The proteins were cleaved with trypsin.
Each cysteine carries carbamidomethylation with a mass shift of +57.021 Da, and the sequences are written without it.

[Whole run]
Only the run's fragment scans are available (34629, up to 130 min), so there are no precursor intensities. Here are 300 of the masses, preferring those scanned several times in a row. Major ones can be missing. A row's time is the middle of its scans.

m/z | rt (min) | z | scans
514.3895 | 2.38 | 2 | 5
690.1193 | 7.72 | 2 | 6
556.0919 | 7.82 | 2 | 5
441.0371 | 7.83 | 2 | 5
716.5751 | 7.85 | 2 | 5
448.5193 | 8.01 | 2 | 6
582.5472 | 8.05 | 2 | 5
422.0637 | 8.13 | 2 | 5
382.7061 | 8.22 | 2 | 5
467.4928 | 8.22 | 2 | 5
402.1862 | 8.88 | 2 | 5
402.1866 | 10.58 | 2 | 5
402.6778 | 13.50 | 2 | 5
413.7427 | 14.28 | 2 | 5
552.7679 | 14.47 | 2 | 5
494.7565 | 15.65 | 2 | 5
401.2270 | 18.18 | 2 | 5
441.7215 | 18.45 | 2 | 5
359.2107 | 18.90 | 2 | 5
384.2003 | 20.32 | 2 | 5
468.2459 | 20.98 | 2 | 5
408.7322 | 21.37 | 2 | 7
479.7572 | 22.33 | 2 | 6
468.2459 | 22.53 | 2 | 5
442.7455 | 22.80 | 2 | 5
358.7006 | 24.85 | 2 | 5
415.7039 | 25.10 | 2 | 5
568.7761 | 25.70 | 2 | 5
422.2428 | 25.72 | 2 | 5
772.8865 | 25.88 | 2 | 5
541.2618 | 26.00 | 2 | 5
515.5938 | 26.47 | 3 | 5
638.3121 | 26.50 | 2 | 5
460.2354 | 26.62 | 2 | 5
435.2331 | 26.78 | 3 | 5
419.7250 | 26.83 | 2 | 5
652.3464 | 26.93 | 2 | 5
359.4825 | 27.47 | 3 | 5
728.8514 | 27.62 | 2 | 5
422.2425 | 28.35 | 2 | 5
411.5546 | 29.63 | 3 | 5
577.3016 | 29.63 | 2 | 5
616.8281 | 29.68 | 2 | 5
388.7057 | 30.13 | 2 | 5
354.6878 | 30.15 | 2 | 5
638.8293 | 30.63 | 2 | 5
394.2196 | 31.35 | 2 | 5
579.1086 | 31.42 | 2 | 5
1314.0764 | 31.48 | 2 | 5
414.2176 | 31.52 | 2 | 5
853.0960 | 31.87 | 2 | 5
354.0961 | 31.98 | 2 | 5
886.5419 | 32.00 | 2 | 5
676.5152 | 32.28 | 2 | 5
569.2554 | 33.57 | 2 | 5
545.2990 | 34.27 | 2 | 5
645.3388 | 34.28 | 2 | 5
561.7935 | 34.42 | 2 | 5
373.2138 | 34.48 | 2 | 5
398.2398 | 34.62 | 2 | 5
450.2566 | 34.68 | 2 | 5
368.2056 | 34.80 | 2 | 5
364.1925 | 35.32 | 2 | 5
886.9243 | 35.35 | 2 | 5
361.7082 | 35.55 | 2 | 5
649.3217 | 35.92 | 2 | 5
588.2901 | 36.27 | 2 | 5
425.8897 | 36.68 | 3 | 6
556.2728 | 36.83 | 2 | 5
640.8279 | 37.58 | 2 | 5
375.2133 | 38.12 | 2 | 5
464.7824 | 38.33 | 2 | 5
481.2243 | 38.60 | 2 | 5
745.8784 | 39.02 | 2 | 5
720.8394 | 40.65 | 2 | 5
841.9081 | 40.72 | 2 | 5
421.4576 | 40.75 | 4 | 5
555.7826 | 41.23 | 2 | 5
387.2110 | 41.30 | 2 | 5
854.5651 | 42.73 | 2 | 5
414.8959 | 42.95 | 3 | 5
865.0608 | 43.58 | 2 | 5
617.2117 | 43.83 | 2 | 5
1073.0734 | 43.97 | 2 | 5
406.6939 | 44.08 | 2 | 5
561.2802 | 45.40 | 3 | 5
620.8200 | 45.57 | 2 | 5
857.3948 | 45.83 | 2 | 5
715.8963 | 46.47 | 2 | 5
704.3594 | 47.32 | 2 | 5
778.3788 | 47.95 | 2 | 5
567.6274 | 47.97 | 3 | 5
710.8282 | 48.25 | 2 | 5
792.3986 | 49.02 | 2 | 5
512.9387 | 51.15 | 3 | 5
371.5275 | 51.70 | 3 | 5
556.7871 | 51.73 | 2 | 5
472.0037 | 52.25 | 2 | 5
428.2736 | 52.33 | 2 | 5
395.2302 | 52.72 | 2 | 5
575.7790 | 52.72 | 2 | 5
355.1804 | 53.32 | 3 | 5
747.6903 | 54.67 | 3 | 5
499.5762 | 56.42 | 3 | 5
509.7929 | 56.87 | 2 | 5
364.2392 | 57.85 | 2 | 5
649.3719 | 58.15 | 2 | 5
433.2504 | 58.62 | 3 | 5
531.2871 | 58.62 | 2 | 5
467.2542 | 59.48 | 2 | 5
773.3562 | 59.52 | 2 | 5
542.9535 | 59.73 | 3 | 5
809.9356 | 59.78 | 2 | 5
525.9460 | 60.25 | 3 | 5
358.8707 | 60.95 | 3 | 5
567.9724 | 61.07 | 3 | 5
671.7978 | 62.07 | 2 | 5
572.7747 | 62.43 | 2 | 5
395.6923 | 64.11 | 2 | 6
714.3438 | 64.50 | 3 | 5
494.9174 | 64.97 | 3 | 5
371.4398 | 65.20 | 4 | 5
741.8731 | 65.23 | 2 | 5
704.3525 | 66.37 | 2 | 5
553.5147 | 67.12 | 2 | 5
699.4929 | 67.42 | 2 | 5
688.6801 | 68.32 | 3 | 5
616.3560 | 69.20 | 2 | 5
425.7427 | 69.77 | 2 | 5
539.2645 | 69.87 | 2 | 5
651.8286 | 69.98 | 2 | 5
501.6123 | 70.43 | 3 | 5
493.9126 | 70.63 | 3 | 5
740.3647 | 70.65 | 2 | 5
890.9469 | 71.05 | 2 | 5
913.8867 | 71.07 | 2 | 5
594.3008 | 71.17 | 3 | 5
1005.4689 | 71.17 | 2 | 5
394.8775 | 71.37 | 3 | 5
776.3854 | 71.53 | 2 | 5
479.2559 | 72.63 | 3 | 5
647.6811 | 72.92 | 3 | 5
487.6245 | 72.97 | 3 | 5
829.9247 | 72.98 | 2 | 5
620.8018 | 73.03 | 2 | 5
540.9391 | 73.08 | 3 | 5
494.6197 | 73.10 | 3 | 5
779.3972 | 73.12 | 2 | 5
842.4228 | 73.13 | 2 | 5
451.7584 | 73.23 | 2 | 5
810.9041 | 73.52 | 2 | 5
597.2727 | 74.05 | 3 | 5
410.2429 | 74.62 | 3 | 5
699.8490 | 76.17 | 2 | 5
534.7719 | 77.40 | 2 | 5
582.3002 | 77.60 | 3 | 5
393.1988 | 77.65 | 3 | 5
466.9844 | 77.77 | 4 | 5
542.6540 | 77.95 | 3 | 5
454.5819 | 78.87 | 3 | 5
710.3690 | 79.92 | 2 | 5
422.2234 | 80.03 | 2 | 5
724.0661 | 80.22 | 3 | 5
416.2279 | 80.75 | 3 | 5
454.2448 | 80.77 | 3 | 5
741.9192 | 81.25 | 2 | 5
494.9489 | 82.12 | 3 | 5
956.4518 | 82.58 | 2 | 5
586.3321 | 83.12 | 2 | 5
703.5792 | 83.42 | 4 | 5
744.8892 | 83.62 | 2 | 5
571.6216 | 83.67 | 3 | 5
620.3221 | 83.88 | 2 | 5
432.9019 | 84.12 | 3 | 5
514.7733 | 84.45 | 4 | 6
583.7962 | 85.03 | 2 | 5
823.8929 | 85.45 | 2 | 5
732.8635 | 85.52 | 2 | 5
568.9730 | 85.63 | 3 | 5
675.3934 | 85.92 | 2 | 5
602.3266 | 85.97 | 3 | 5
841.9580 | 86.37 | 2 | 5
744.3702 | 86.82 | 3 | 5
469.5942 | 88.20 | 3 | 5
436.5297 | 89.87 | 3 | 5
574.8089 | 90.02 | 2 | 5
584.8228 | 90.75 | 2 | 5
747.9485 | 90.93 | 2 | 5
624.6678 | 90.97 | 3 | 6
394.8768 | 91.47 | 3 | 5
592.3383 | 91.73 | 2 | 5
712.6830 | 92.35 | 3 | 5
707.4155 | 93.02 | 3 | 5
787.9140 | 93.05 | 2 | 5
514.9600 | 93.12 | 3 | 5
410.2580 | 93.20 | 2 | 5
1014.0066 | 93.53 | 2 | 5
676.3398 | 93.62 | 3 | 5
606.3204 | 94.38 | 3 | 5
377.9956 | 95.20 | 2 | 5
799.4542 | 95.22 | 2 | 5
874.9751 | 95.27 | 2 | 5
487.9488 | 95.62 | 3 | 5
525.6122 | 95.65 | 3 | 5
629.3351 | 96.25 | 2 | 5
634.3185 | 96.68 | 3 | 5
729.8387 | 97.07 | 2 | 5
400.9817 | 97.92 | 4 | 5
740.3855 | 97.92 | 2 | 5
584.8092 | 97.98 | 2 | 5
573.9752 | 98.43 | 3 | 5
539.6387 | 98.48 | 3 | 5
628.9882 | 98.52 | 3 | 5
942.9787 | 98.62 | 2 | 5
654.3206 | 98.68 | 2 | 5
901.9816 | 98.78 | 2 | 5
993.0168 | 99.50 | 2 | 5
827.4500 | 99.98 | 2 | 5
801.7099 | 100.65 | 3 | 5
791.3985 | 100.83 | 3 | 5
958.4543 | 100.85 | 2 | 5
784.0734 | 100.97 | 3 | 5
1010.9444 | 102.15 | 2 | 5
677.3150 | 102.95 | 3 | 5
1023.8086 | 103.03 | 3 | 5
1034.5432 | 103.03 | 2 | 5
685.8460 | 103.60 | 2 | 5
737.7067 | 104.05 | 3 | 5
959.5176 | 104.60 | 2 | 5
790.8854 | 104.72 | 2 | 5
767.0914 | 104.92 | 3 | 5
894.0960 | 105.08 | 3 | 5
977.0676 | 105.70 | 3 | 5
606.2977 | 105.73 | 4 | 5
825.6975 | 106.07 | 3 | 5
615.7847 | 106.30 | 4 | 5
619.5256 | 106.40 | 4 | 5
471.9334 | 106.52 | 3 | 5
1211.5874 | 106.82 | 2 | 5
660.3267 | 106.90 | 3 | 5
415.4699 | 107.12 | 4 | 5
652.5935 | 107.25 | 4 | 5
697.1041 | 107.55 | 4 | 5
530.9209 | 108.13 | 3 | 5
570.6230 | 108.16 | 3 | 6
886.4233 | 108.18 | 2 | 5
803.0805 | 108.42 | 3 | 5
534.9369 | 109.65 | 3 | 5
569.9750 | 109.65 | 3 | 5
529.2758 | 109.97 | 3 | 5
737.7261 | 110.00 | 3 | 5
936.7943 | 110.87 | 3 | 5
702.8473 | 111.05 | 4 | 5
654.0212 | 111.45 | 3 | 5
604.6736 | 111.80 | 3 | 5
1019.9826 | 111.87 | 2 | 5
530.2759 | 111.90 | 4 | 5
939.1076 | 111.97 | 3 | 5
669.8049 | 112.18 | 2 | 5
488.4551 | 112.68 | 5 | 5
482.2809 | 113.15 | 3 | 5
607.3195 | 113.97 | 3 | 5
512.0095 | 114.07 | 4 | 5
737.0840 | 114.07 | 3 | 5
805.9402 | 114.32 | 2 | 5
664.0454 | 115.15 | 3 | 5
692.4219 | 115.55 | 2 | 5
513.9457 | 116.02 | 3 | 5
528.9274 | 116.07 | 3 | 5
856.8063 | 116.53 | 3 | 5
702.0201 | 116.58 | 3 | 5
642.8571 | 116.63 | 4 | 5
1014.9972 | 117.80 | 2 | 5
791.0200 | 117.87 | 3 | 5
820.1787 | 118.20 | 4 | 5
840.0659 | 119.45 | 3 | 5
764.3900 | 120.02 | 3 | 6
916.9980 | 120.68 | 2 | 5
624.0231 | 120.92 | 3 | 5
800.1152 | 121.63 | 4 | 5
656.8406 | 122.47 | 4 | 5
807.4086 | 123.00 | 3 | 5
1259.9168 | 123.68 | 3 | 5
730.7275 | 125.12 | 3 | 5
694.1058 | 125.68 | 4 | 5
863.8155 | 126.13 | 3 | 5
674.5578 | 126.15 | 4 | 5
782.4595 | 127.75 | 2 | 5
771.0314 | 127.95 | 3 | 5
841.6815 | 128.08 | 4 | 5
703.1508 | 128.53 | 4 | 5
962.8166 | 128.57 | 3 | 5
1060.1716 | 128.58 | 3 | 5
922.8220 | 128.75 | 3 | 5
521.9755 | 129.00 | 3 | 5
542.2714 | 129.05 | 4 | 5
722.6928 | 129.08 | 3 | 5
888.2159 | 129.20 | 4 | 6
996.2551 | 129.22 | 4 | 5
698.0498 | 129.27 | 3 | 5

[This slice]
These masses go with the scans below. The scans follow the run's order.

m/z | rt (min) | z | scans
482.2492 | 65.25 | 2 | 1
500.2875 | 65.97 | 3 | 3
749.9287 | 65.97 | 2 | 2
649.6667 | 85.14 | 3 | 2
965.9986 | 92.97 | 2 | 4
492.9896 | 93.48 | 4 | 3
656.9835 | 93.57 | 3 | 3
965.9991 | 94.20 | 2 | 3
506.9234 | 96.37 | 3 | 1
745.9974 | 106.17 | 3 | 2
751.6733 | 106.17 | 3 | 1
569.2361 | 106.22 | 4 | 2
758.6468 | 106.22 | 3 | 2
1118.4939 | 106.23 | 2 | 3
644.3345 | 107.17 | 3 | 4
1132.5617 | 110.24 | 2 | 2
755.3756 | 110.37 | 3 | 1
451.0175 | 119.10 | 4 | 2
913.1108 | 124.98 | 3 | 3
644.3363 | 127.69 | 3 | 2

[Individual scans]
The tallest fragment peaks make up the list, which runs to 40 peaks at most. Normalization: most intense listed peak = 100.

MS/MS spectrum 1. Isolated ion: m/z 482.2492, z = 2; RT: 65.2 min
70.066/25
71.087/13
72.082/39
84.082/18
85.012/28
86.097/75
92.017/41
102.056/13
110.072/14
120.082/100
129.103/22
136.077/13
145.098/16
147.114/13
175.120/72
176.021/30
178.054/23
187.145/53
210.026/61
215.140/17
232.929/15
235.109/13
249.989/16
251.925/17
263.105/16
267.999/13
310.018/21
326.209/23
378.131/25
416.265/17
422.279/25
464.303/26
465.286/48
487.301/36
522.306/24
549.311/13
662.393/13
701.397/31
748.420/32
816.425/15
Top hit: FDDVAGIAR
Confidence: confident
Peaks accounted for:
- 72.082: immonium V
- 86.097: immonium L/I
- 120.082: immonium F
- 175.120: y1
- 235.109: a2
- 263.105: b2
- 378.131: b3
- 416.265: y4
- 487.301: y5
- 701.397: y7
- 816.425: y8

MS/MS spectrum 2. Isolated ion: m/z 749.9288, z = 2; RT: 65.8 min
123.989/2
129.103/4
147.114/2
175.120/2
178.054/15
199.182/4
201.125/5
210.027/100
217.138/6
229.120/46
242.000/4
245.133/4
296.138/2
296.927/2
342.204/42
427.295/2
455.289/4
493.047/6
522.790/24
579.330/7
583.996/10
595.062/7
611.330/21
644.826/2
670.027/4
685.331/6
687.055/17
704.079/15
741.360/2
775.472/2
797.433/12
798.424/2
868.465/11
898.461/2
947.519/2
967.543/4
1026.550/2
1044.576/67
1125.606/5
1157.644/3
Top hit: VEIIPGDGKQTLTK
Confidence: fairly confident
Peaks accounted for:
- 129.103: y1-H2O
- 147.114: y1
- 201.125: a2
- 229.120: b2
- 342.204: b3
- 427.295: a4
- 455.289: b4
- 522.790: y10(2+)
- 579.330: y11(2+)
- 775.472: y7
- 947.519: y9
- 1044.576: y10

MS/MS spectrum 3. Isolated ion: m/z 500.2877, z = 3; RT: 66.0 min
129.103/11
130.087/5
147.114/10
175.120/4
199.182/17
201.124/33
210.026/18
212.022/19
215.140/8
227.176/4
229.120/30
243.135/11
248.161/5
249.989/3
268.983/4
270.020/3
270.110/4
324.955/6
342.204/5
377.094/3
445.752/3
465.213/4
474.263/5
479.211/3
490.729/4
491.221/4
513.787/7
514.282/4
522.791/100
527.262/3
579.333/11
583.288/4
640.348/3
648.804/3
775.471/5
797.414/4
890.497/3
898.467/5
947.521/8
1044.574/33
The same neutral mass as scan 2, in a different charge state and at about the same time. The peaks in common include scan 2's b2, b3, y1, y7, y9, y10, y10(2+) and y11(2+).
Top hit: VEIIPGDGKQTLTK
Confidence: confident
Peaks accounted for:
- 129.103: y1-H2O
- 130.087: y1-NH3
- 147.114: y1
- 199.182: II-CO internal
- 201.124: a2
- 215.140: TL internal
- 227.176: II internal
- 229.120: b2
- 243.135: EI internal
- 248.161: y2
- 270.110: PGD internal
- 342.204: b3
- 445.752: y8(2+)
- 474.263: y9(2+)
- 513.787: y10-H2O(2+)
- 514.282: y10-NH3(2+)
- 522.791: y10(2+)
- 579.333: y11(2+)
- 583.288: PGDGKQ internal
- 775.471: y7
- 890.497: y8
- 947.521: y9
- 1044.574: y10

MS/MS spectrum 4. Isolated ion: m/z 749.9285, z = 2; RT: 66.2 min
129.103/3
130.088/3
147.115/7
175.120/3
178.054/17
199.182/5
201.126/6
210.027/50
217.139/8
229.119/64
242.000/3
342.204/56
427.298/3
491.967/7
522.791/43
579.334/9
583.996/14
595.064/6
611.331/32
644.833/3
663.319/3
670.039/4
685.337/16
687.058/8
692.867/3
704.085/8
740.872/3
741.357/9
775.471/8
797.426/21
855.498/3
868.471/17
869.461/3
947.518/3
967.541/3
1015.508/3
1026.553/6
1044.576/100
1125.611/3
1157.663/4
The same precursor as scan 2 and at about the same time. The peaks in common include scan 2's b2, b3, y1, y7, y9, y10, y10(2+) and y11(2+).
Top hit: VEIIPGDGKQTLTK
Confidence: fairly confident
Peaks accounted for:
- 129.103: y1-H2O
- 130.088: y1-NH3
- 147.115: y1
- 201.126: a2
- 229.119: b2
- 342.204: b3
- 522.791: y10(2+)
- 579.334: y11(2+)
- 775.471: y7
- 947.518: y9
- 1026.553: y10-H2O
- 1044.576: y10
- 1157.663: y11

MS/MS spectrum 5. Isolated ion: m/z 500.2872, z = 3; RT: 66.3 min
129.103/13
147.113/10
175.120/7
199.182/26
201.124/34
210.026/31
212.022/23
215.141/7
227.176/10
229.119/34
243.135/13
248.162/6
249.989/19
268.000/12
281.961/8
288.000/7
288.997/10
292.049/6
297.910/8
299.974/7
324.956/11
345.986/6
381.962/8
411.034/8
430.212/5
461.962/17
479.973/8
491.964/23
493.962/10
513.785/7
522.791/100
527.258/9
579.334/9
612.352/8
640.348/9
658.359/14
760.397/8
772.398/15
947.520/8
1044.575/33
Same precursor as scan 3 and at about the same time. Recurring here: scan 3's b2, y1, y2, y9, y10, y10(2+) and y11(2+).
Top hit: VEIIPGDGKQTLTK
Confidence: fairly confident
Peaks accounted for:
- 129.103: y1-H2O
- 147.113: y1
- 201.124: a2
- 229.119: b2
- 248.162: y2
- 513.785: y10-H2O(2+)
- 522.791: y10(2+)
- 579.334: y11(2+)
- 947.520: y9
- 1044.575: y10

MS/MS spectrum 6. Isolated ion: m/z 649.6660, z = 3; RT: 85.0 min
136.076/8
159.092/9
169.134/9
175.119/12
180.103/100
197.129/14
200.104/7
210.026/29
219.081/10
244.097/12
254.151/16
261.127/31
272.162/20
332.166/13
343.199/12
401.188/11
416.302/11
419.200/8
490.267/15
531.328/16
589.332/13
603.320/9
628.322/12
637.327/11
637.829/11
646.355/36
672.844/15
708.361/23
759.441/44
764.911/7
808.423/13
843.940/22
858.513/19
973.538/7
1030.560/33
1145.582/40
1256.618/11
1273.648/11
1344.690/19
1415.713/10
Top hit: LM(+15.99)ASLAAQDGDVIDDKLR
Confidence: confident
Peaks accounted for:
- 175.119: y1
- 197.129: b2-CH4SO
- 200.104: AQ internal
- 219.081: M(+15.99)A internal
- 254.151: ASL-H2O internal
- 261.127: b2
- 272.162: ASL internal
- 332.166: b3
- 343.199: ASLA internal
- 401.188: b4-H2O
- 416.302: y3
- 419.200: b4
- 531.328: y4
- 603.320: b6
- 628.322: y11-H2O(2+)
- 637.327: y11(2+)
- 637.829: y11(2+) isotope
- 646.355: y5
- 672.844: y12(2+)
- 708.361: y13(2+)
- 759.441: y6
- 764.911: y14(2+)
- 808.423: y15(2+)
- 843.940: y16(2+)
- 858.513: y7
- 973.538: y8
- 1030.560: y9
- 1145.582: y10
- 1256.618: y11-NH3
- 1273.648: y11
- 1344.690: y12
- 1415.713: y13

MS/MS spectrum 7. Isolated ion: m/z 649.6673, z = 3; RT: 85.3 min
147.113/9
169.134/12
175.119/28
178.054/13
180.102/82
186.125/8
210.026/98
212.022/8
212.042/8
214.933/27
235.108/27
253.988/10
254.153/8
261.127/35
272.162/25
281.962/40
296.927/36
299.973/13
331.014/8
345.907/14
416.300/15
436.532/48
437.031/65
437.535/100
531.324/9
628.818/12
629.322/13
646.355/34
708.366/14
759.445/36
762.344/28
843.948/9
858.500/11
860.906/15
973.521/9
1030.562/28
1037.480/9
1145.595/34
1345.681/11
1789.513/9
Same precursor as scan 6 and at about the same time. Recurring here: scan 6's y5, y6, y7, y8, y9, y10, y13(2+) and y16(2+).
Top hit: LM(+15.99)ASLAAQDGDVIDDKLR
Confidence: confident
Peaks accounted for:
- 175.119: y1
- 254.153: ASL-H2O internal
- 261.127: b2
- 272.162: ASL internal
- 416.300: y3
- 531.324: y4
- 628.818: y11-NH3(2+)
- 629.322: y5-NH3
- 646.355: y5
- 708.366: y13(2+)
- 759.445: y6
- 843.948: y16(2+)
- 858.500: y7
- 973.521: y8
- 1030.562: y9
- 1145.595: y10

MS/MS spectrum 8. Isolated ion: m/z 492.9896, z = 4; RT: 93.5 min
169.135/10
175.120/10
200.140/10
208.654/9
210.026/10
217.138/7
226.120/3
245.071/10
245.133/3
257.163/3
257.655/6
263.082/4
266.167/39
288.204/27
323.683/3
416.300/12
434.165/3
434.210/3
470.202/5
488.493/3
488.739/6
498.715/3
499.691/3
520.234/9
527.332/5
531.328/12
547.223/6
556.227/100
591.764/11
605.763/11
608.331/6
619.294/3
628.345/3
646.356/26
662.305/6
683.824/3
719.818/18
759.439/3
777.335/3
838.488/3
Top hit: LMASLAAQDGDVIDDKLR + a calcium ion in place of two protons (+37.947 Da) (site open)
Confidence: tentative
Peaks accounted for:
- 175.120: y1
- 200.140: y3-NH3(2+)
- 208.654: y3(2+)
- 217.138: a2
- 245.133: b2
- 257.163: y4-H2O(2+)
- 257.655: y4-NH3(2+)
- 266.167: y4(2+)
- 288.204: y2
- 323.683: y5(2+)
- 416.300: y3
- 488.493: precursor-H2O(4+)
- 488.739: precursor-NH3(4+)
- 531.328: y4
- 619.294: y17(3+)
- 628.345: y5-H2O
- 646.356: y5
- 759.439: y6

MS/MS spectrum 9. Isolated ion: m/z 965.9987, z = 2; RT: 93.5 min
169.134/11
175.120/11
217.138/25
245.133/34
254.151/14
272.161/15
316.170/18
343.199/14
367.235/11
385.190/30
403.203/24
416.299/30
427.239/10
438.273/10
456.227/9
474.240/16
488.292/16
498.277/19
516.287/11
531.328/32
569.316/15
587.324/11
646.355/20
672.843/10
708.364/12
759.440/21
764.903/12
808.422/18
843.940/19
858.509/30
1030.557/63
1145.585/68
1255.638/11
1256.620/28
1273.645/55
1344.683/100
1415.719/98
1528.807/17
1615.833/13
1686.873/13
Against scan 6, this peptide measures about 15.99 Da lighter. The peaks in common include that scan's y11, y12, y12(2+), y13, y13(2+), y14(2+), y15(2+) and y16(2+). Shifted by that mass: that scan's b2 to 245.133, b3 to 316.170, b4 to 403.203, b6 to 587.324.
Top hit: LMASLAAQDGDVIDDKLR
Confidence: confident
Peaks accounted for:
- 175.120: y1
- 217.138: a2
- 245.133: b2
- 254.151: ASL-H2O internal
- 272.161: ASL internal
- 316.170: b3
- 343.199: ASLA internal
- 385.190: b4-H2O
- 403.203: b4
- 416.299: y3
- 488.292: a5
- 498.277: b5-H2O
- 516.287: b5
- 531.328: y4
- 569.316: b6-H2O
- 587.324: b6
- 646.355: y5
- 672.843: y12(2+)
- 708.364: y13(2+)
- 759.440: y6
- 764.903: y14(2+)
- 808.422: y15(2+)
- 843.940: y16(2+)
- 858.509: y7
- 1030.557: y9
- 1145.585: y10
- 1255.638: y11-H2O
- 1256.620: y11-NH3
- 1273.645: y11
- 1344.683: y12
- 1415.719: y13
- 1528.807: y14
- 1615.833: y15
- 1686.873: y16

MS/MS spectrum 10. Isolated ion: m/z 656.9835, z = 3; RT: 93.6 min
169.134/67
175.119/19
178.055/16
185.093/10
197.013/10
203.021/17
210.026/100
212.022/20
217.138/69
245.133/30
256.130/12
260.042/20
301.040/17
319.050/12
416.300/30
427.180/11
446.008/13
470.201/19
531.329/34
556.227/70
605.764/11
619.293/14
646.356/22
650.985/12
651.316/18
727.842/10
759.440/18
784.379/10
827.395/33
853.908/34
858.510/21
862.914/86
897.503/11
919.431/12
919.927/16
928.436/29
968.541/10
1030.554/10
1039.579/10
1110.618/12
Against scan 9, this peptide measures about 37.95 Da heavier. Shared peaks include that scan's b2, y1, y3, y4, y5, y6, y7 and y9. Moved by the same mass, divided by the ion's charge: scan 9's y15(2+) to 827.395, y16(2+) to 862.914.
Top hit: LMASLAAQDGDVIDDKLR and a calcium ion in place of two protons (+37.947 Da), position not fixed by the fragments
Confidence: fairly confident
Peaks accounted for:
- 175.119: y1
- 217.138: a2
- 245.133: b2
- 416.300: y3
- 531.329: y4
- 619.293: y17(3+)
- 646.356: y5
- 650.985: precursor-H2O(3+)
- 651.316: precursor-NH3(3+)
- 759.440: y6
- 827.395: y15(2+)
- 853.908: y16-H2O(2+)
- 858.510: y7
- 862.914: y16(2+)
- 919.431: y17-H2O(2+)
- 919.927: y17-NH3(2+)
- 928.436: y17(2+)
- 1030.554: y9

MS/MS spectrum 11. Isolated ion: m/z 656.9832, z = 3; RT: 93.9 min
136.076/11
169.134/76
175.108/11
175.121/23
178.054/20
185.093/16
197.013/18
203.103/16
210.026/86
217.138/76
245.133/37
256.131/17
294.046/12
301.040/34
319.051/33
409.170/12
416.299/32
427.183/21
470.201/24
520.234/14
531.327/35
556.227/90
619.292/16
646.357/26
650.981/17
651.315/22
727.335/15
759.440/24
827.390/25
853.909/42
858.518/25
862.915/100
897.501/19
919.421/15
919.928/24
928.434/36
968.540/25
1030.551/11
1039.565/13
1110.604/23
Same precursor as scan 10 and at about the same time. Shared peaks include scan 10's y5, y6, y7, y9, y15(2+), y16(2+), y17(2+) and y17(3+).
Top hit: LMASLAAQDGDVIDDKLR with a calcium ion in place of two protons (+37.947 Da) (unlocalised)
Confidence: fairly confident
Peaks accounted for:
- 175.121: y1
- 217.138: a2
- 245.133: b2
- 416.299: y3
- 531.327: y4
- 619.292: y17(3+)
- 646.357: y5
- 650.981: precursor-H2O(3+)
- 651.315: precursor-NH3(3+)
- 727.335: y13(2+)
- 759.440: y6
- 827.390: y15(2+)
- 853.909: y16-H2O(2+)
- 858.518: y7
- 862.915: y16(2+)
- 919.421: y17-H2O(2+)
- 919.928: y17-NH3(2+)
- 928.434: y17(2+)
- 1030.551: y9

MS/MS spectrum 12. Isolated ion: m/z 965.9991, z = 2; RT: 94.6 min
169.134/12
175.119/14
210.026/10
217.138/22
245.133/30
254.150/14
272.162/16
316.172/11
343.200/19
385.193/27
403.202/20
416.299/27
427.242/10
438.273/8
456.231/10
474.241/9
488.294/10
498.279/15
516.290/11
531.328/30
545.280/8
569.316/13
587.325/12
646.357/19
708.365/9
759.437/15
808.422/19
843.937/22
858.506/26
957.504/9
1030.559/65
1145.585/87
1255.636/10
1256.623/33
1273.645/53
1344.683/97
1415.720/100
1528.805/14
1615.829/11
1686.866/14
Same precursor as scan 9. Recurring here: that scan's y12, y13, y13(2+), y14, y15, y15(2+), y16 and y16(2+).
Top hit: LMASLAAQDGDVIDDKLR
Confidence: confident
Peaks accounted for:
- 175.119: y1
- 217.138: a2
- 245.133: b2
- 254.150: ASL-H2O internal
- 272.162: ASL internal
- 316.172: b3
- 343.200: ASLA internal
- 385.193: b4-H2O
- 403.202: b4
- 416.299: y3
- 488.294: a5
- 498.279: b5-H2O
- 516.290: b5
- 531.328: y4
- 569.316: b6-H2O
- 587.325: b6
- 646.357: y5
- 708.365: y13(2+)
- 759.437: y6
- 808.422: y15(2+)
- 843.937: y16(2+)
- 858.506: y7
- 1030.559: y9
- 1145.585: y10
- 1255.636: y11-H2O
- 1256.623: y11-NH3
- 1273.645: y11
- 1344.683: y12
- 1415.720: y13
- 1528.805: y14
- 1615.829: y15
- 1686.866: y16

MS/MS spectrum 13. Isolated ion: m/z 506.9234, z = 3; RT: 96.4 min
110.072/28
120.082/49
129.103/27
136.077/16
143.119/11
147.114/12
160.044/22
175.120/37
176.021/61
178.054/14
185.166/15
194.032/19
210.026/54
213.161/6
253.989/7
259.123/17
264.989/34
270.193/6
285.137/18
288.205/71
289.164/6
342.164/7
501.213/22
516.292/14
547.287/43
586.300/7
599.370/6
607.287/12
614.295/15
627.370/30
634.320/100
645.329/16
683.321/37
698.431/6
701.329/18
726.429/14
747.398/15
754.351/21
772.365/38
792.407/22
Top hit: HFTDLSALSGSDLR
Confidence: confident
Peaks accounted for:
- 110.072: immonium H
- 120.082: immonium F
- 175.120: y1
- 270.193: y2-H2O
- 285.137: b2
- 288.205: y2
- 342.164: b6-H2O(2+)
- 501.213: b4
- 547.287: y5
- 586.300: a5
- 607.287: b12-H2O(2+)
- 614.295: b5
- 634.320: y6
- 683.321: b6-H2O
- 701.329: b6
- 747.398: y7
- 754.351: b7-H2O
- 772.365: b7

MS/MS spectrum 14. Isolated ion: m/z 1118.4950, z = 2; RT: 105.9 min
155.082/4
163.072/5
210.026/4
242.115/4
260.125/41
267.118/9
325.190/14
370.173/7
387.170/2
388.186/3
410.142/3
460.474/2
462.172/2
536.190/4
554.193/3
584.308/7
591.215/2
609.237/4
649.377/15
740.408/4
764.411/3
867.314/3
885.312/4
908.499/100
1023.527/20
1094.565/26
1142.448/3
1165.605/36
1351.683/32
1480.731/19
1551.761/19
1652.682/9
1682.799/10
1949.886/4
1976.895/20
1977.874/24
Top hit: MYDGSMAEWAADPARPVQPGS
Confidence: confident
Peaks accounted for:
- 155.082: PG internal
- 163.072: y2
- 242.115: y3-H2O
- 260.125: y3
- 267.118: a2
- 325.190: PVQ internal
- 370.173: y4-H2O
- 387.170: AEW internal
- 388.186: y4
- 410.142: b3
- 536.190: b5-H2O
- 554.193: b5
- 584.308: y6
- 649.377: PARPVQ internal
- 740.408: y7
- 867.314: b8-H2O
- 885.312: b8
- 908.499: y9
- 1023.527: y10
- 1094.565: y11
- 1142.448: b10
- 1165.605: y12
- 1351.683: y13
- 1480.731: y14
- 1551.761: y15
- 1652.682: b15
- 1682.799: y16
- 1976.895: b18

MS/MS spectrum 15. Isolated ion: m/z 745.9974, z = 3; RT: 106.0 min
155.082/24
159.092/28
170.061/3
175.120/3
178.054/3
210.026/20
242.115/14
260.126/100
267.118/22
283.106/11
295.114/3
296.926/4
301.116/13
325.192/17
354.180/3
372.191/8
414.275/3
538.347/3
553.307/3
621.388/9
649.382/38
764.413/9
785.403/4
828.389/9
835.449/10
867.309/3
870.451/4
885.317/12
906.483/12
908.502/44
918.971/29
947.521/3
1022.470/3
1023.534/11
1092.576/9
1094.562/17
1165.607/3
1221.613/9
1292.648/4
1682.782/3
Same neutral mass as scan 14, at another charge and at about the same time. Shared peaks include that scan's b8, y3, y9, y10, y11, y12 and y16.
Top hit: MYDGSMAEWAADPARPVQPGS
Confidence: fairly confident
Peaks accounted for:
- 155.082: PG internal
- 159.092: immonium W
- 242.115: y3-H2O
- 260.126: y3
- 267.118: a2
- 295.114: b2
- 325.192: PVQ internal
- 649.382: PARPVQ internal
- 867.309: b8-H2O
- 885.317: b8
- 908.502: y9
- 1023.534: y10
- 1094.562: y11
- 1165.607: y12
- 1682.782: y16

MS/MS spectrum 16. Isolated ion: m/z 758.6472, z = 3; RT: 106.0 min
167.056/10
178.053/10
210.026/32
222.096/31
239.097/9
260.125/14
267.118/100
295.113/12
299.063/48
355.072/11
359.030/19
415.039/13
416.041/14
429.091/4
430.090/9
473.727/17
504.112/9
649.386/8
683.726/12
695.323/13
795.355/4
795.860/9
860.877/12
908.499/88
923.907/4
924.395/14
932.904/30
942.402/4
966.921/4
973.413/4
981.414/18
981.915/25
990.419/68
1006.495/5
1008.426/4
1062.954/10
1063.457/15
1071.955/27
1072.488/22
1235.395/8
Top hit: MYDGSMAEWAADPARPVQPGS and a calcium ion in place of two protons (+37.947 Da), position not fixed by the fragments
Confidence: tentative
Peaks accounted for:
- 260.125: y3
- 267.118: a2
- 295.113: b2
- 649.386: PARPVQ internal
- 695.323: y13(2+)
- 795.355: y15(2+)
- 860.877: y16(2+)
- 908.499: y9
- 923.907: y18-H2O(2+)
- 924.395: y18-NH3(2+)
- 932.904: y18(2+)
- 981.414: y19-H2O(2+)
- 981.915: y19-NH3(2+)
- 990.419: y19(2+)
- 1062.954: y20-H2O(2+)
- 1063.457: y20-H2O(2+) isotope
- 1071.955: y20(2+)

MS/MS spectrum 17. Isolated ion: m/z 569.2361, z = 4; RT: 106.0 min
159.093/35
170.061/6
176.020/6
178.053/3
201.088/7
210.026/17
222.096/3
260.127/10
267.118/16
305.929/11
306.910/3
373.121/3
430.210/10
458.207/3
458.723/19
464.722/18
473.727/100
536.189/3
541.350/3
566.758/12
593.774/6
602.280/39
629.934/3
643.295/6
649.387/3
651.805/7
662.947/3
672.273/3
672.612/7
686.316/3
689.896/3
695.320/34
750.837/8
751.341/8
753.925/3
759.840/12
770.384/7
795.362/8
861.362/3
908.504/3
Top hit: MYDGSMAEWAADPARPVQPGS with a calcium ion in place of two protons (+37.947 Da) (unlocalised)
Confidence: tentative
Peaks accounted for:
- 159.093: immonium W
- 201.088: AE internal
- 260.127: y3
- 267.118: a2
- 458.207: AEWA internal
- 536.189: b5-H2O
- 566.758: y11(2+)
- 593.774: y12-NH3(2+)
- 602.280: y12(2+)
- 649.387: PARPVQ internal
- 686.316: y13-H2O(2+)
- 695.320: y13(2+)
- 750.837: y14-H2O(2+)
- 751.341: y14-H2O(2+) isotope
- 759.840: y14(2+)
- 795.362: y15(2+)
- 908.504: y9

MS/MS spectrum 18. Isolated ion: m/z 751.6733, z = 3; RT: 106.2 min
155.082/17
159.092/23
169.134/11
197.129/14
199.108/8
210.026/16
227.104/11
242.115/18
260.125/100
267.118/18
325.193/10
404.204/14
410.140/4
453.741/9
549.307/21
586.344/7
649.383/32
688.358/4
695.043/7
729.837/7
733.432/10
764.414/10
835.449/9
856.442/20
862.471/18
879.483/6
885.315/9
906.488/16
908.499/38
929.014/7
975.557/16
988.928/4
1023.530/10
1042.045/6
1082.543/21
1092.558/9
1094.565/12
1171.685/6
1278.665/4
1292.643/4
Top hit: MYDGSM(+15.99)AEWAADPARPVQPGS isolated at M+1
Confidence: tentative
Could also be: MYDGSMAEW(+15.99)AADPARPVQPGS isolated at M+1 (doubtful)
Peaks accounted for (best match):
- 159.092: immonium W
- 242.115: y3-H2O
- 260.125: y3
- 267.118: a2
- 410.140: b3
- 649.383: PARPVQ internal
- 908.499: y9
- 1023.530: y10
- 1094.565: y11

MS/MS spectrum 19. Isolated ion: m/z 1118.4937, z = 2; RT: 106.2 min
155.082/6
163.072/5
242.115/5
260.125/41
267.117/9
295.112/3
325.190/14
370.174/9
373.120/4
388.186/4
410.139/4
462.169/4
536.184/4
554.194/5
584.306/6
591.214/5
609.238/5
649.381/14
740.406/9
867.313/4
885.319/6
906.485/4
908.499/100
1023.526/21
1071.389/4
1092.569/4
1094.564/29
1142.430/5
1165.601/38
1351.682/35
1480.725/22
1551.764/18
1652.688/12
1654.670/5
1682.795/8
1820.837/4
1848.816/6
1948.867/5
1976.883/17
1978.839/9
Same neutral mass as scan 15, at another charge and at about the same time. Recurring here: that scan's b2, b8, y3, y9, y10, y11, y12 and y16.
Top hit: MYDGSMAEWAADPARPVQPGS
Confidence: confident
Peaks accounted for:
- 155.082: PG internal
- 163.072: y2
- 242.115: y3-H2O
- 260.125: y3
- 267.117: a2
- 295.112: b2
- 325.190: PVQ internal
- 370.174: y4-H2O
- 388.186: y4
- 410.139: b3
- 536.184: b5-H2O
- 554.194: b5
- 584.306: y6
- 649.381: PARPVQ internal
- 740.406: y7
- 867.313: b8-H2O
- 885.319: b8
- 908.499: y9
- 1023.526: y10
- 1071.389: b9
- 1094.564: y11
- 1142.430: b10
- 1165.601: y12
- 1351.682: y13
- 1480.725: y14
- 1551.764: y15
- 1652.688: b15
- 1682.795: y16
- 1848.816: b17
- 1948.867: a18
- 1976.883: b18

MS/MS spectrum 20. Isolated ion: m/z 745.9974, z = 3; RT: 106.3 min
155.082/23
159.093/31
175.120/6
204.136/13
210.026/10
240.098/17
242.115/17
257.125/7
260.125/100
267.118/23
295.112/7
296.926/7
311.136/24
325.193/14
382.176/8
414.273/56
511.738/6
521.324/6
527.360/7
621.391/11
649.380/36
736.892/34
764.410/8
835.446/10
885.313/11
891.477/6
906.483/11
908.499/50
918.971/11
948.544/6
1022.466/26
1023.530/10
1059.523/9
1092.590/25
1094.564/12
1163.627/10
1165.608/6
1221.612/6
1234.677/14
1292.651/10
Same precursor as scan 15 and at about the same time. Recurring here: scan 15's b2, b8, y3, y9, y10, y11 and y12.
Top hit: MYDGSMAEWAADPARPVQPGS
Confidence: fairly confident
Peaks accounted for:
- 159.093: immonium W
- 242.115: y3-H2O
- 260.125: y3
- 267.118: a2
- 295.112: b2
- 521.324: PARPV internal
- 649.380: PARPVQ internal
- 885.313: b8
- 891.477: y9-NH3
- 908.499: y9
- 1023.530: y10
- 1094.564: y11
- 1165.608: y12

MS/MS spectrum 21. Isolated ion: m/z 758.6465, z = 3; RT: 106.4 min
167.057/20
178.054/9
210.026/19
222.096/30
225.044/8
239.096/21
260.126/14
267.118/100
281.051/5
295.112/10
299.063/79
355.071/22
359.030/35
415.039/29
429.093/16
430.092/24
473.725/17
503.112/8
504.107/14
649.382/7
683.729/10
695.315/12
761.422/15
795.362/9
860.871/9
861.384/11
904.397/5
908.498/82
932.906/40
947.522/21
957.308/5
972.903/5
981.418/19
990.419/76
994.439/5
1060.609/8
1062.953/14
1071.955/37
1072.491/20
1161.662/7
Top hit: MYDGSMAEWAADPARPVQPGS plus a calcium ion in place of two protons (+37.947 Da), site not determined
Confidence: tentative
Peaks accounted for:
- 260.126: y3
- 267.118: a2
- 295.112: b2
- 649.382: PARPVQ internal
- 695.315: y13(2+)
- 795.362: y15(2+)
- 860.871: y16(2+)
- 904.397: y17(2+)
- 908.498: y9
- 932.906: y18(2+)
- 981.418: y19-H2O(2+)
- 990.419: y19(2+)
- 1062.953: y20-H2O(2+)
- 1071.955: y20(2+)

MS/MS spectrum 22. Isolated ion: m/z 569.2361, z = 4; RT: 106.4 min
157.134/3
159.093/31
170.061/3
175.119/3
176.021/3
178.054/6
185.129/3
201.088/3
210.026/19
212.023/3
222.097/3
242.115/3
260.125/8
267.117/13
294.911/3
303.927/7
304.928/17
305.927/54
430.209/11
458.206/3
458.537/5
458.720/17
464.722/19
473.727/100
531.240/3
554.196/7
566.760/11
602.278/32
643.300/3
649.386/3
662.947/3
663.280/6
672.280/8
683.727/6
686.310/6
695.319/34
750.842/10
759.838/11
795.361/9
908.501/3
Top hit: MYDGSMAEWAADPARPVQPGS with a calcium ion in place of two protons (+37.947 Da); the site is not settled
Confidence: tentative
Peaks accounted for:
- 159.093: immonium W
- 242.115: y3-H2O
- 260.125: y3
- 267.117: a2
- 458.206: AEWA internal
- 531.240: y10(2+)
- 554.196: b5
- 566.760: y11(2+)
- 602.278: y12(2+)
- 649.386: PARPVQ internal
- 686.310: y13-H2O(2+)
- 695.319: y13(2+)
- 750.842: y14-H2O(2+)
- 759.838: y14(2+)
- 795.361: y15(2+)
- 908.501: y9

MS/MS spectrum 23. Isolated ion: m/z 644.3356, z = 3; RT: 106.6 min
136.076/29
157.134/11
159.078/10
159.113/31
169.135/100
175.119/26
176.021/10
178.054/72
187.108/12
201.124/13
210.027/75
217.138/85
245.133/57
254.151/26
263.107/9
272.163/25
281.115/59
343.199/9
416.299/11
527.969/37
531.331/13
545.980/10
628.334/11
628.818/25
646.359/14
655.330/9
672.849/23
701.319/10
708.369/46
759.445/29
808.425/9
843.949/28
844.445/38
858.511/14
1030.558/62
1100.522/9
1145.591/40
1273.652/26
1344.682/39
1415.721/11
Same neutral mass as scan 12, in a different charge state, but 12 min later. Recurring here: scan 12's y9, y10, y11, y12, y13, y13(2+), y15(2+) and y16(2+).
Top hit: LMASLAAQDGDVIDDKLR
Confidence: confident
Peaks accounted for:
- 159.078: AS internal
- 175.119: y1
- 201.124: SL internal
- 217.138: a2
- 245.133: b2
- 254.151: ASL-H2O internal
- 272.163: ASL internal
- 343.199: ASLA internal
- 416.299: y3
- 531.331: y4
- 628.334: y11-H2O(2+)
- 628.818: y11-NH3(2+)
- 646.359: y5
- 672.849: y12(2+)
- 708.369: y13(2+)
- 759.445: y6
- 808.425: y15(2+)
- 843.949: y16(2+)
- 844.445: y16(2+) isotope
- 858.511: y7
- 1030.558: y9
- 1145.591: y10
- 1273.652: y11
- 1344.682: y12
- 1415.721: y13

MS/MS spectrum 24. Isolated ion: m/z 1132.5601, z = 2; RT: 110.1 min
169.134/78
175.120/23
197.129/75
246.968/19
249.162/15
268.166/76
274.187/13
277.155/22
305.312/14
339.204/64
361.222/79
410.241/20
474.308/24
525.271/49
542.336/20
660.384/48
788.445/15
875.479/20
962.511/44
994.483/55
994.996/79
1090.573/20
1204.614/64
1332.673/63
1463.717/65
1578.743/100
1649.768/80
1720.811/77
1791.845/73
Top hit: LYPVAAADMQNQSSQWLSVR
Confidence: confident
Peaks accounted for:
- 169.134: PV-CO internal
- 175.120: y1
- 197.129: PV internal
- 249.162: a2
- 268.166: PVA internal
- 274.187: y2
- 277.155: b2
- 339.204: PVAA internal
- 361.222: y3
- 410.241: PVAAA internal
- 474.308: y4
- 525.271: PVAAAD internal
- 660.384: y5
- 788.445: y6
- 875.479: y7
- 962.511: y8
- 994.483: y18(2+)
- 1090.573: y9
- 1204.614: y10
- 1332.673: y11
- 1463.717: y12
- 1578.743: y13
- 1649.768: y14
- 1720.811: y15
- 1791.845: y16

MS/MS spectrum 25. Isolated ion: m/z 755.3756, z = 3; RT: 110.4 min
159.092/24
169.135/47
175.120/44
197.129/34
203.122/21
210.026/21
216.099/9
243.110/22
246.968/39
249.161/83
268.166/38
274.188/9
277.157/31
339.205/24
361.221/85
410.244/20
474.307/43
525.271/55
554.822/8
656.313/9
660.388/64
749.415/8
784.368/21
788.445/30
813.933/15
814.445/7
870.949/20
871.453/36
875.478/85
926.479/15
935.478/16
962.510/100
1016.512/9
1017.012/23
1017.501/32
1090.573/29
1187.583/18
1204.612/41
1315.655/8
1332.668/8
The same neutral mass as scan 24, in a different charge state and at about the same time. Shared peaks include scan 24's y4, y5, y6, y7, y8, y9, y10 and y11.
Top hit: LYPVAAADMQNQSSQWLSVR
Confidence: confident
Peaks accounted for:
- 159.092: immonium W
- 169.135: PV-CO internal
- 175.120: y1
- 197.129: PV internal
- 216.099: QS internal
- 243.110: QN internal
- 249.161: a2
- 268.166: PVA internal
- 274.188: y2
- 277.157: b2
- 339.205: PVAA internal
- 361.221: y3
- 410.244: PVAAA internal
- 474.307: y4
- 525.271: PVAAAD internal
- 660.388: y5
- 788.445: y6
- 875.478: y7
- 962.510: y8
- 1090.573: y9
- 1187.583: y10-NH3
- 1204.612: y10
- 1315.655: y11-NH3
- 1332.668: y11

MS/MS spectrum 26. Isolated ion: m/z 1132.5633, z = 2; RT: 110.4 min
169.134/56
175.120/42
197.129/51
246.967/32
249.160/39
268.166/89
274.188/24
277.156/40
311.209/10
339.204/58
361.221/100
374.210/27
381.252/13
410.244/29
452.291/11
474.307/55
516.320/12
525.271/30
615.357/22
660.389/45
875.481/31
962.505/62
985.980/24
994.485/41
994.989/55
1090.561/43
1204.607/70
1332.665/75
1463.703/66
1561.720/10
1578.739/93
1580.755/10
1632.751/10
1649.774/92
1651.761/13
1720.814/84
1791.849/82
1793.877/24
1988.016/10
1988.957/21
The same precursor as scan 24 and at about the same time. Recurring here: scan 24's y10, y11, y12, y13, y14, y15, y16 and y18(2+).
Top hit: LYPVAAADMQNQSSQWLSVR
Confidence: confident
Peaks accounted for:
- 169.134: PV-CO internal
- 175.120: y1
- 197.129: PV internal
- 249.160: a2
- 268.166: PVA internal
- 274.188: y2
- 277.156: b2
- 339.204: PVAA internal
- 361.221: y3
- 374.210: b3
- 410.244: PVAAA internal
- 474.307: y4
- 525.271: PVAAAD internal
- 615.357: b6
- 660.389: y5
- 875.481: y7
- 962.505: y8
- 985.980: y18-NH3(2+)
- 994.485: y18(2+)
- 994.989: y18(2+) isotope
- 1090.561: y9
- 1204.607: y10
- 1332.665: y11
- 1463.703: y12
- 1561.720: y13-NH3
- 1578.739: y13
- 1632.751: y14-NH3
- 1649.774: y14
- 1720.814: y15
- 1791.849: y16

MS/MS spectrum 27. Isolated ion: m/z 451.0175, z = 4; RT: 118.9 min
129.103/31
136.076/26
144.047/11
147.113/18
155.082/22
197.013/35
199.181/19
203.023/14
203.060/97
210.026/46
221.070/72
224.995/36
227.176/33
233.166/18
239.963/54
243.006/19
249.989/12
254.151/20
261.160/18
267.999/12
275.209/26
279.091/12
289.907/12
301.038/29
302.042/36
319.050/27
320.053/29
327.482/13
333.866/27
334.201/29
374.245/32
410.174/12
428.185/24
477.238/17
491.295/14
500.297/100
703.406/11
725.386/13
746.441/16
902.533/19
Top hit: LLFLTDVPGVLDKDKK
Confidence: confident
Peaks accounted for:
- 129.103: y1-H2O
- 147.113: y1
- 199.181: a2
- 227.176: b2
- 254.151: VPG internal
- 275.209: y2
- 333.866: y9(3+)
- 334.201: y9(3+) isotope
- 374.245: b3
- 477.238: FLTD internal
- 491.295: y9-H2O(2+)
- 500.297: y9(2+)
- 703.406: b6
- 746.441: y6
- 902.533: y8

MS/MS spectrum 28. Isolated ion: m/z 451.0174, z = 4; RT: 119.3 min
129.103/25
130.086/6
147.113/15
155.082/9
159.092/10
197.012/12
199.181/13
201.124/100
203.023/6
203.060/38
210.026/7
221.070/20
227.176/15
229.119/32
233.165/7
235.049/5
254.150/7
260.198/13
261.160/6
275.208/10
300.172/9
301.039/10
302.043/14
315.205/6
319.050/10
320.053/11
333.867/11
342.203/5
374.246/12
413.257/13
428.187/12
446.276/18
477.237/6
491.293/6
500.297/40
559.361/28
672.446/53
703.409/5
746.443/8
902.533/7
The same precursor as scan 27 and at about the same time. Recurring here: scan 27's b3, b6, y1, y2, y6, y8, y9(2+) and y9(3+).
Top hit: LLFLTDVPGVLDKDKK
Confidence: confident
Peaks accounted for:
- 129.103: y1-H2O
- 130.086: y1-NH3
- 147.113: y1
- 199.181: a2
- 227.176: b2
- 254.150: VPG internal
- 275.208: y2
- 333.867: y9(3+)
- 374.246: b3
- 477.237: FLTD internal
- 491.293: y9-H2O(2+)
- 500.297: y9(2+)
- 703.409: b6
- 746.443: y6
- 902.533: y8

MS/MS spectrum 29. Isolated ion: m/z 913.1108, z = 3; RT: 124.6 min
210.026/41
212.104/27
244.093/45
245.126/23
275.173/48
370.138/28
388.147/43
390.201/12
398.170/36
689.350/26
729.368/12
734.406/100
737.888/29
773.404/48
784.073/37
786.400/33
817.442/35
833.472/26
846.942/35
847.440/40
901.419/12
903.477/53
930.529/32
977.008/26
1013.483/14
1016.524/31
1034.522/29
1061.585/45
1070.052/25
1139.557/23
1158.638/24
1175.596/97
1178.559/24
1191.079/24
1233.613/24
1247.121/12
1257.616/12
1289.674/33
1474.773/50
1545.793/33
Top hit: GSGADPNADFLFAGQMEVLKEAVDAGK
Confidence: confident
Peaks accounted for:
- 212.104: PN internal
- 244.093: GAD internal
- 275.173: y3
- 370.138: b5-H2O
- 388.147: b5
- 390.201: y4
- 398.170: ADPN internal
- 689.350: y7
- 729.368: y14-NH3(2+)
- 737.888: y14(2+)
- 773.404: y15(2+)
- 817.442: y8
- 846.942: y16(2+)
- 847.440: y16(2+) isotope
- 903.477: y17(2+)
- 930.529: y9
- 977.008: y18(2+)
- 1034.522: y19(2+)
- 1070.052: y20(2+)
- 1158.638: y11
- 1175.596: y22(2+)
- 1289.674: y12
- 1474.773: y14
- 1545.793: y15

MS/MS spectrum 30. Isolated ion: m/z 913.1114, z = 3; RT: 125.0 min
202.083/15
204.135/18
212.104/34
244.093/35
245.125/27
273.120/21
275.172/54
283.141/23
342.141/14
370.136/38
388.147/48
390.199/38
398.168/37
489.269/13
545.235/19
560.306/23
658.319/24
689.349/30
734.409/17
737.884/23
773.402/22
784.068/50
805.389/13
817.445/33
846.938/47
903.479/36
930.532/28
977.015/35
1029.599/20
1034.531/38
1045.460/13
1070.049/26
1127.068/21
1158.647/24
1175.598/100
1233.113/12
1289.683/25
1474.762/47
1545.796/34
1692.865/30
Same precursor as scan 29 and at about the same time. Recurring here: that scan's y15, y15(2+), y16(2+), y17(2+), y18(2+), y19(2+), y20(2+) and y22(2+).
Top hit: GSGADPNADFLFAGQMEVLKEAVDAGK
Confidence: confident
Peaks accounted for:
- 202.083: b3
- 204.135: y2
- 212.104: PN internal
- 244.093: GAD internal
- 245.125: a4
- 273.120: b4
- 275.172: y3
- 283.141: PNA internal
- 370.136: b5-H2O
- 388.147: b5
- 390.199: y4
- 398.168: ADPN internal
- 489.269: y5
- 545.235: PNADF internal
- 560.306: y6
- 658.319: PNADFL internal
- 689.349: y7
- 737.884: y14(2+)
- 773.402: y15(2+)
- 817.445: y8
- 846.938: y16(2+)
- 903.479: y17(2+)
- 930.532: y9
- 977.015: y18(2+)
- 1029.599: y10
- 1034.531: y19(2+)
- 1045.460: b11
- 1070.049: y20(2+)
- 1127.068: y21(2+)
- 1158.647: y11
- 1175.598: y22(2+)
- 1233.113: y23(2+)
- 1289.683: y12
- 1474.762: y14
- 1545.796: y15
- 1692.865: y16

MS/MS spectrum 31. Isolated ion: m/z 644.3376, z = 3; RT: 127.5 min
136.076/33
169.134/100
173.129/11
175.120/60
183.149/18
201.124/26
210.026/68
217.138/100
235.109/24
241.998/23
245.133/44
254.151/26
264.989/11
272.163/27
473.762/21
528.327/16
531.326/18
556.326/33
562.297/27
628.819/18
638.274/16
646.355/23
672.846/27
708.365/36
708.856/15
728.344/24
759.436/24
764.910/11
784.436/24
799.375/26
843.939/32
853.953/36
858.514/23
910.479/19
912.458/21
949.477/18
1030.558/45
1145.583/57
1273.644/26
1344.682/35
Same precursor as scan 23, but 21 min later. Recurring here: scan 23's y7, y9, y10, y11, y12, y12(2+), y13(2+) and y16(2+).
Top hit: LMASLAAQDGDVIDDKLR
Confidence: confident
Peaks accounted for:
- 173.129: SL-CO internal
- 175.120: y1
- 201.124: SL internal
- 217.138: a2
- 245.133: b2
- 254.151: ASL-H2O internal
- 272.163: ASL internal
- 531.326: y4
- 628.819: y11-NH3(2+)
- 646.355: y5
- 672.846: y12(2+)
- 708.365: y13(2+)
- 759.436: y6
- 764.910: y14(2+)
- 843.939: y16(2+)
- 858.514: y7
- 1030.558: y9
- 1145.583: y10
- 1273.644: y11
- 1344.682: y12

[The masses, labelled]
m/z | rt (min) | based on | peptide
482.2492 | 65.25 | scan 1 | FDDVAGIAR
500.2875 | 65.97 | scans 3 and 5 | VEIIPGDGKQTLTK
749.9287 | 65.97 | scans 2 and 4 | VEIIPGDGKQTLTK
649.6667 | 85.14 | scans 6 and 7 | LM(+15.99)ASLAAQDGDVIDDKLR
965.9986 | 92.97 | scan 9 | LMASLAAQDGDVIDDKLR
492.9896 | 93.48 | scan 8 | LMASLAAQDGDVIDDKLR with a calcium ion in place of two protons (+37.947 Da); the site is not settled (only a guess)
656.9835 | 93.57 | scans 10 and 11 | LMASLAAQDGDVIDDKLR with a calcium ion in place of two protons (+37.947 Da); the site is not settled
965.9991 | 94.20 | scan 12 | LMASLAAQDGDVIDDKLR
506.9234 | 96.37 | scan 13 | HFTDLSALSGSDLR
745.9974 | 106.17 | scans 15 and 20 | MYDGSMAEWAADPARPVQPGS
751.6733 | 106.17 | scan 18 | MYDGSM(+15.99)AEWAADPARPVQPGS isolated at M+1 (site uncertain)
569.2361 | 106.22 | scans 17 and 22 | MYDGSMAEWAADPARPVQPGS, carrying a calcium ion in place of two protons (+37.947 Da) at an undetermined site (only a guess)
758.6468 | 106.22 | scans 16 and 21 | MYDGSMAEWAADPARPVQPGS + a calcium ion in place of two protons (+37.947 Da) (site open) (only a guess)
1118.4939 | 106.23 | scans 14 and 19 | MYDGSMAEWAADPARPVQPGS
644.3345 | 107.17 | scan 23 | LMASLAAQDGDVIDDKLR
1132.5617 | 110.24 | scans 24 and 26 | LYPVAAADMQNQSSQWLSVR
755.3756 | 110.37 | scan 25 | LYPVAAADMQNQSSQWLSVR
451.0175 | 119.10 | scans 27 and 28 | LLFLTDVPGVLDKDKK
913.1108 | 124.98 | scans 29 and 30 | GSGADPNADFLFAGQMEVLKEAVDAGK
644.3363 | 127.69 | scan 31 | LMASLAAQDGDVIDDKLR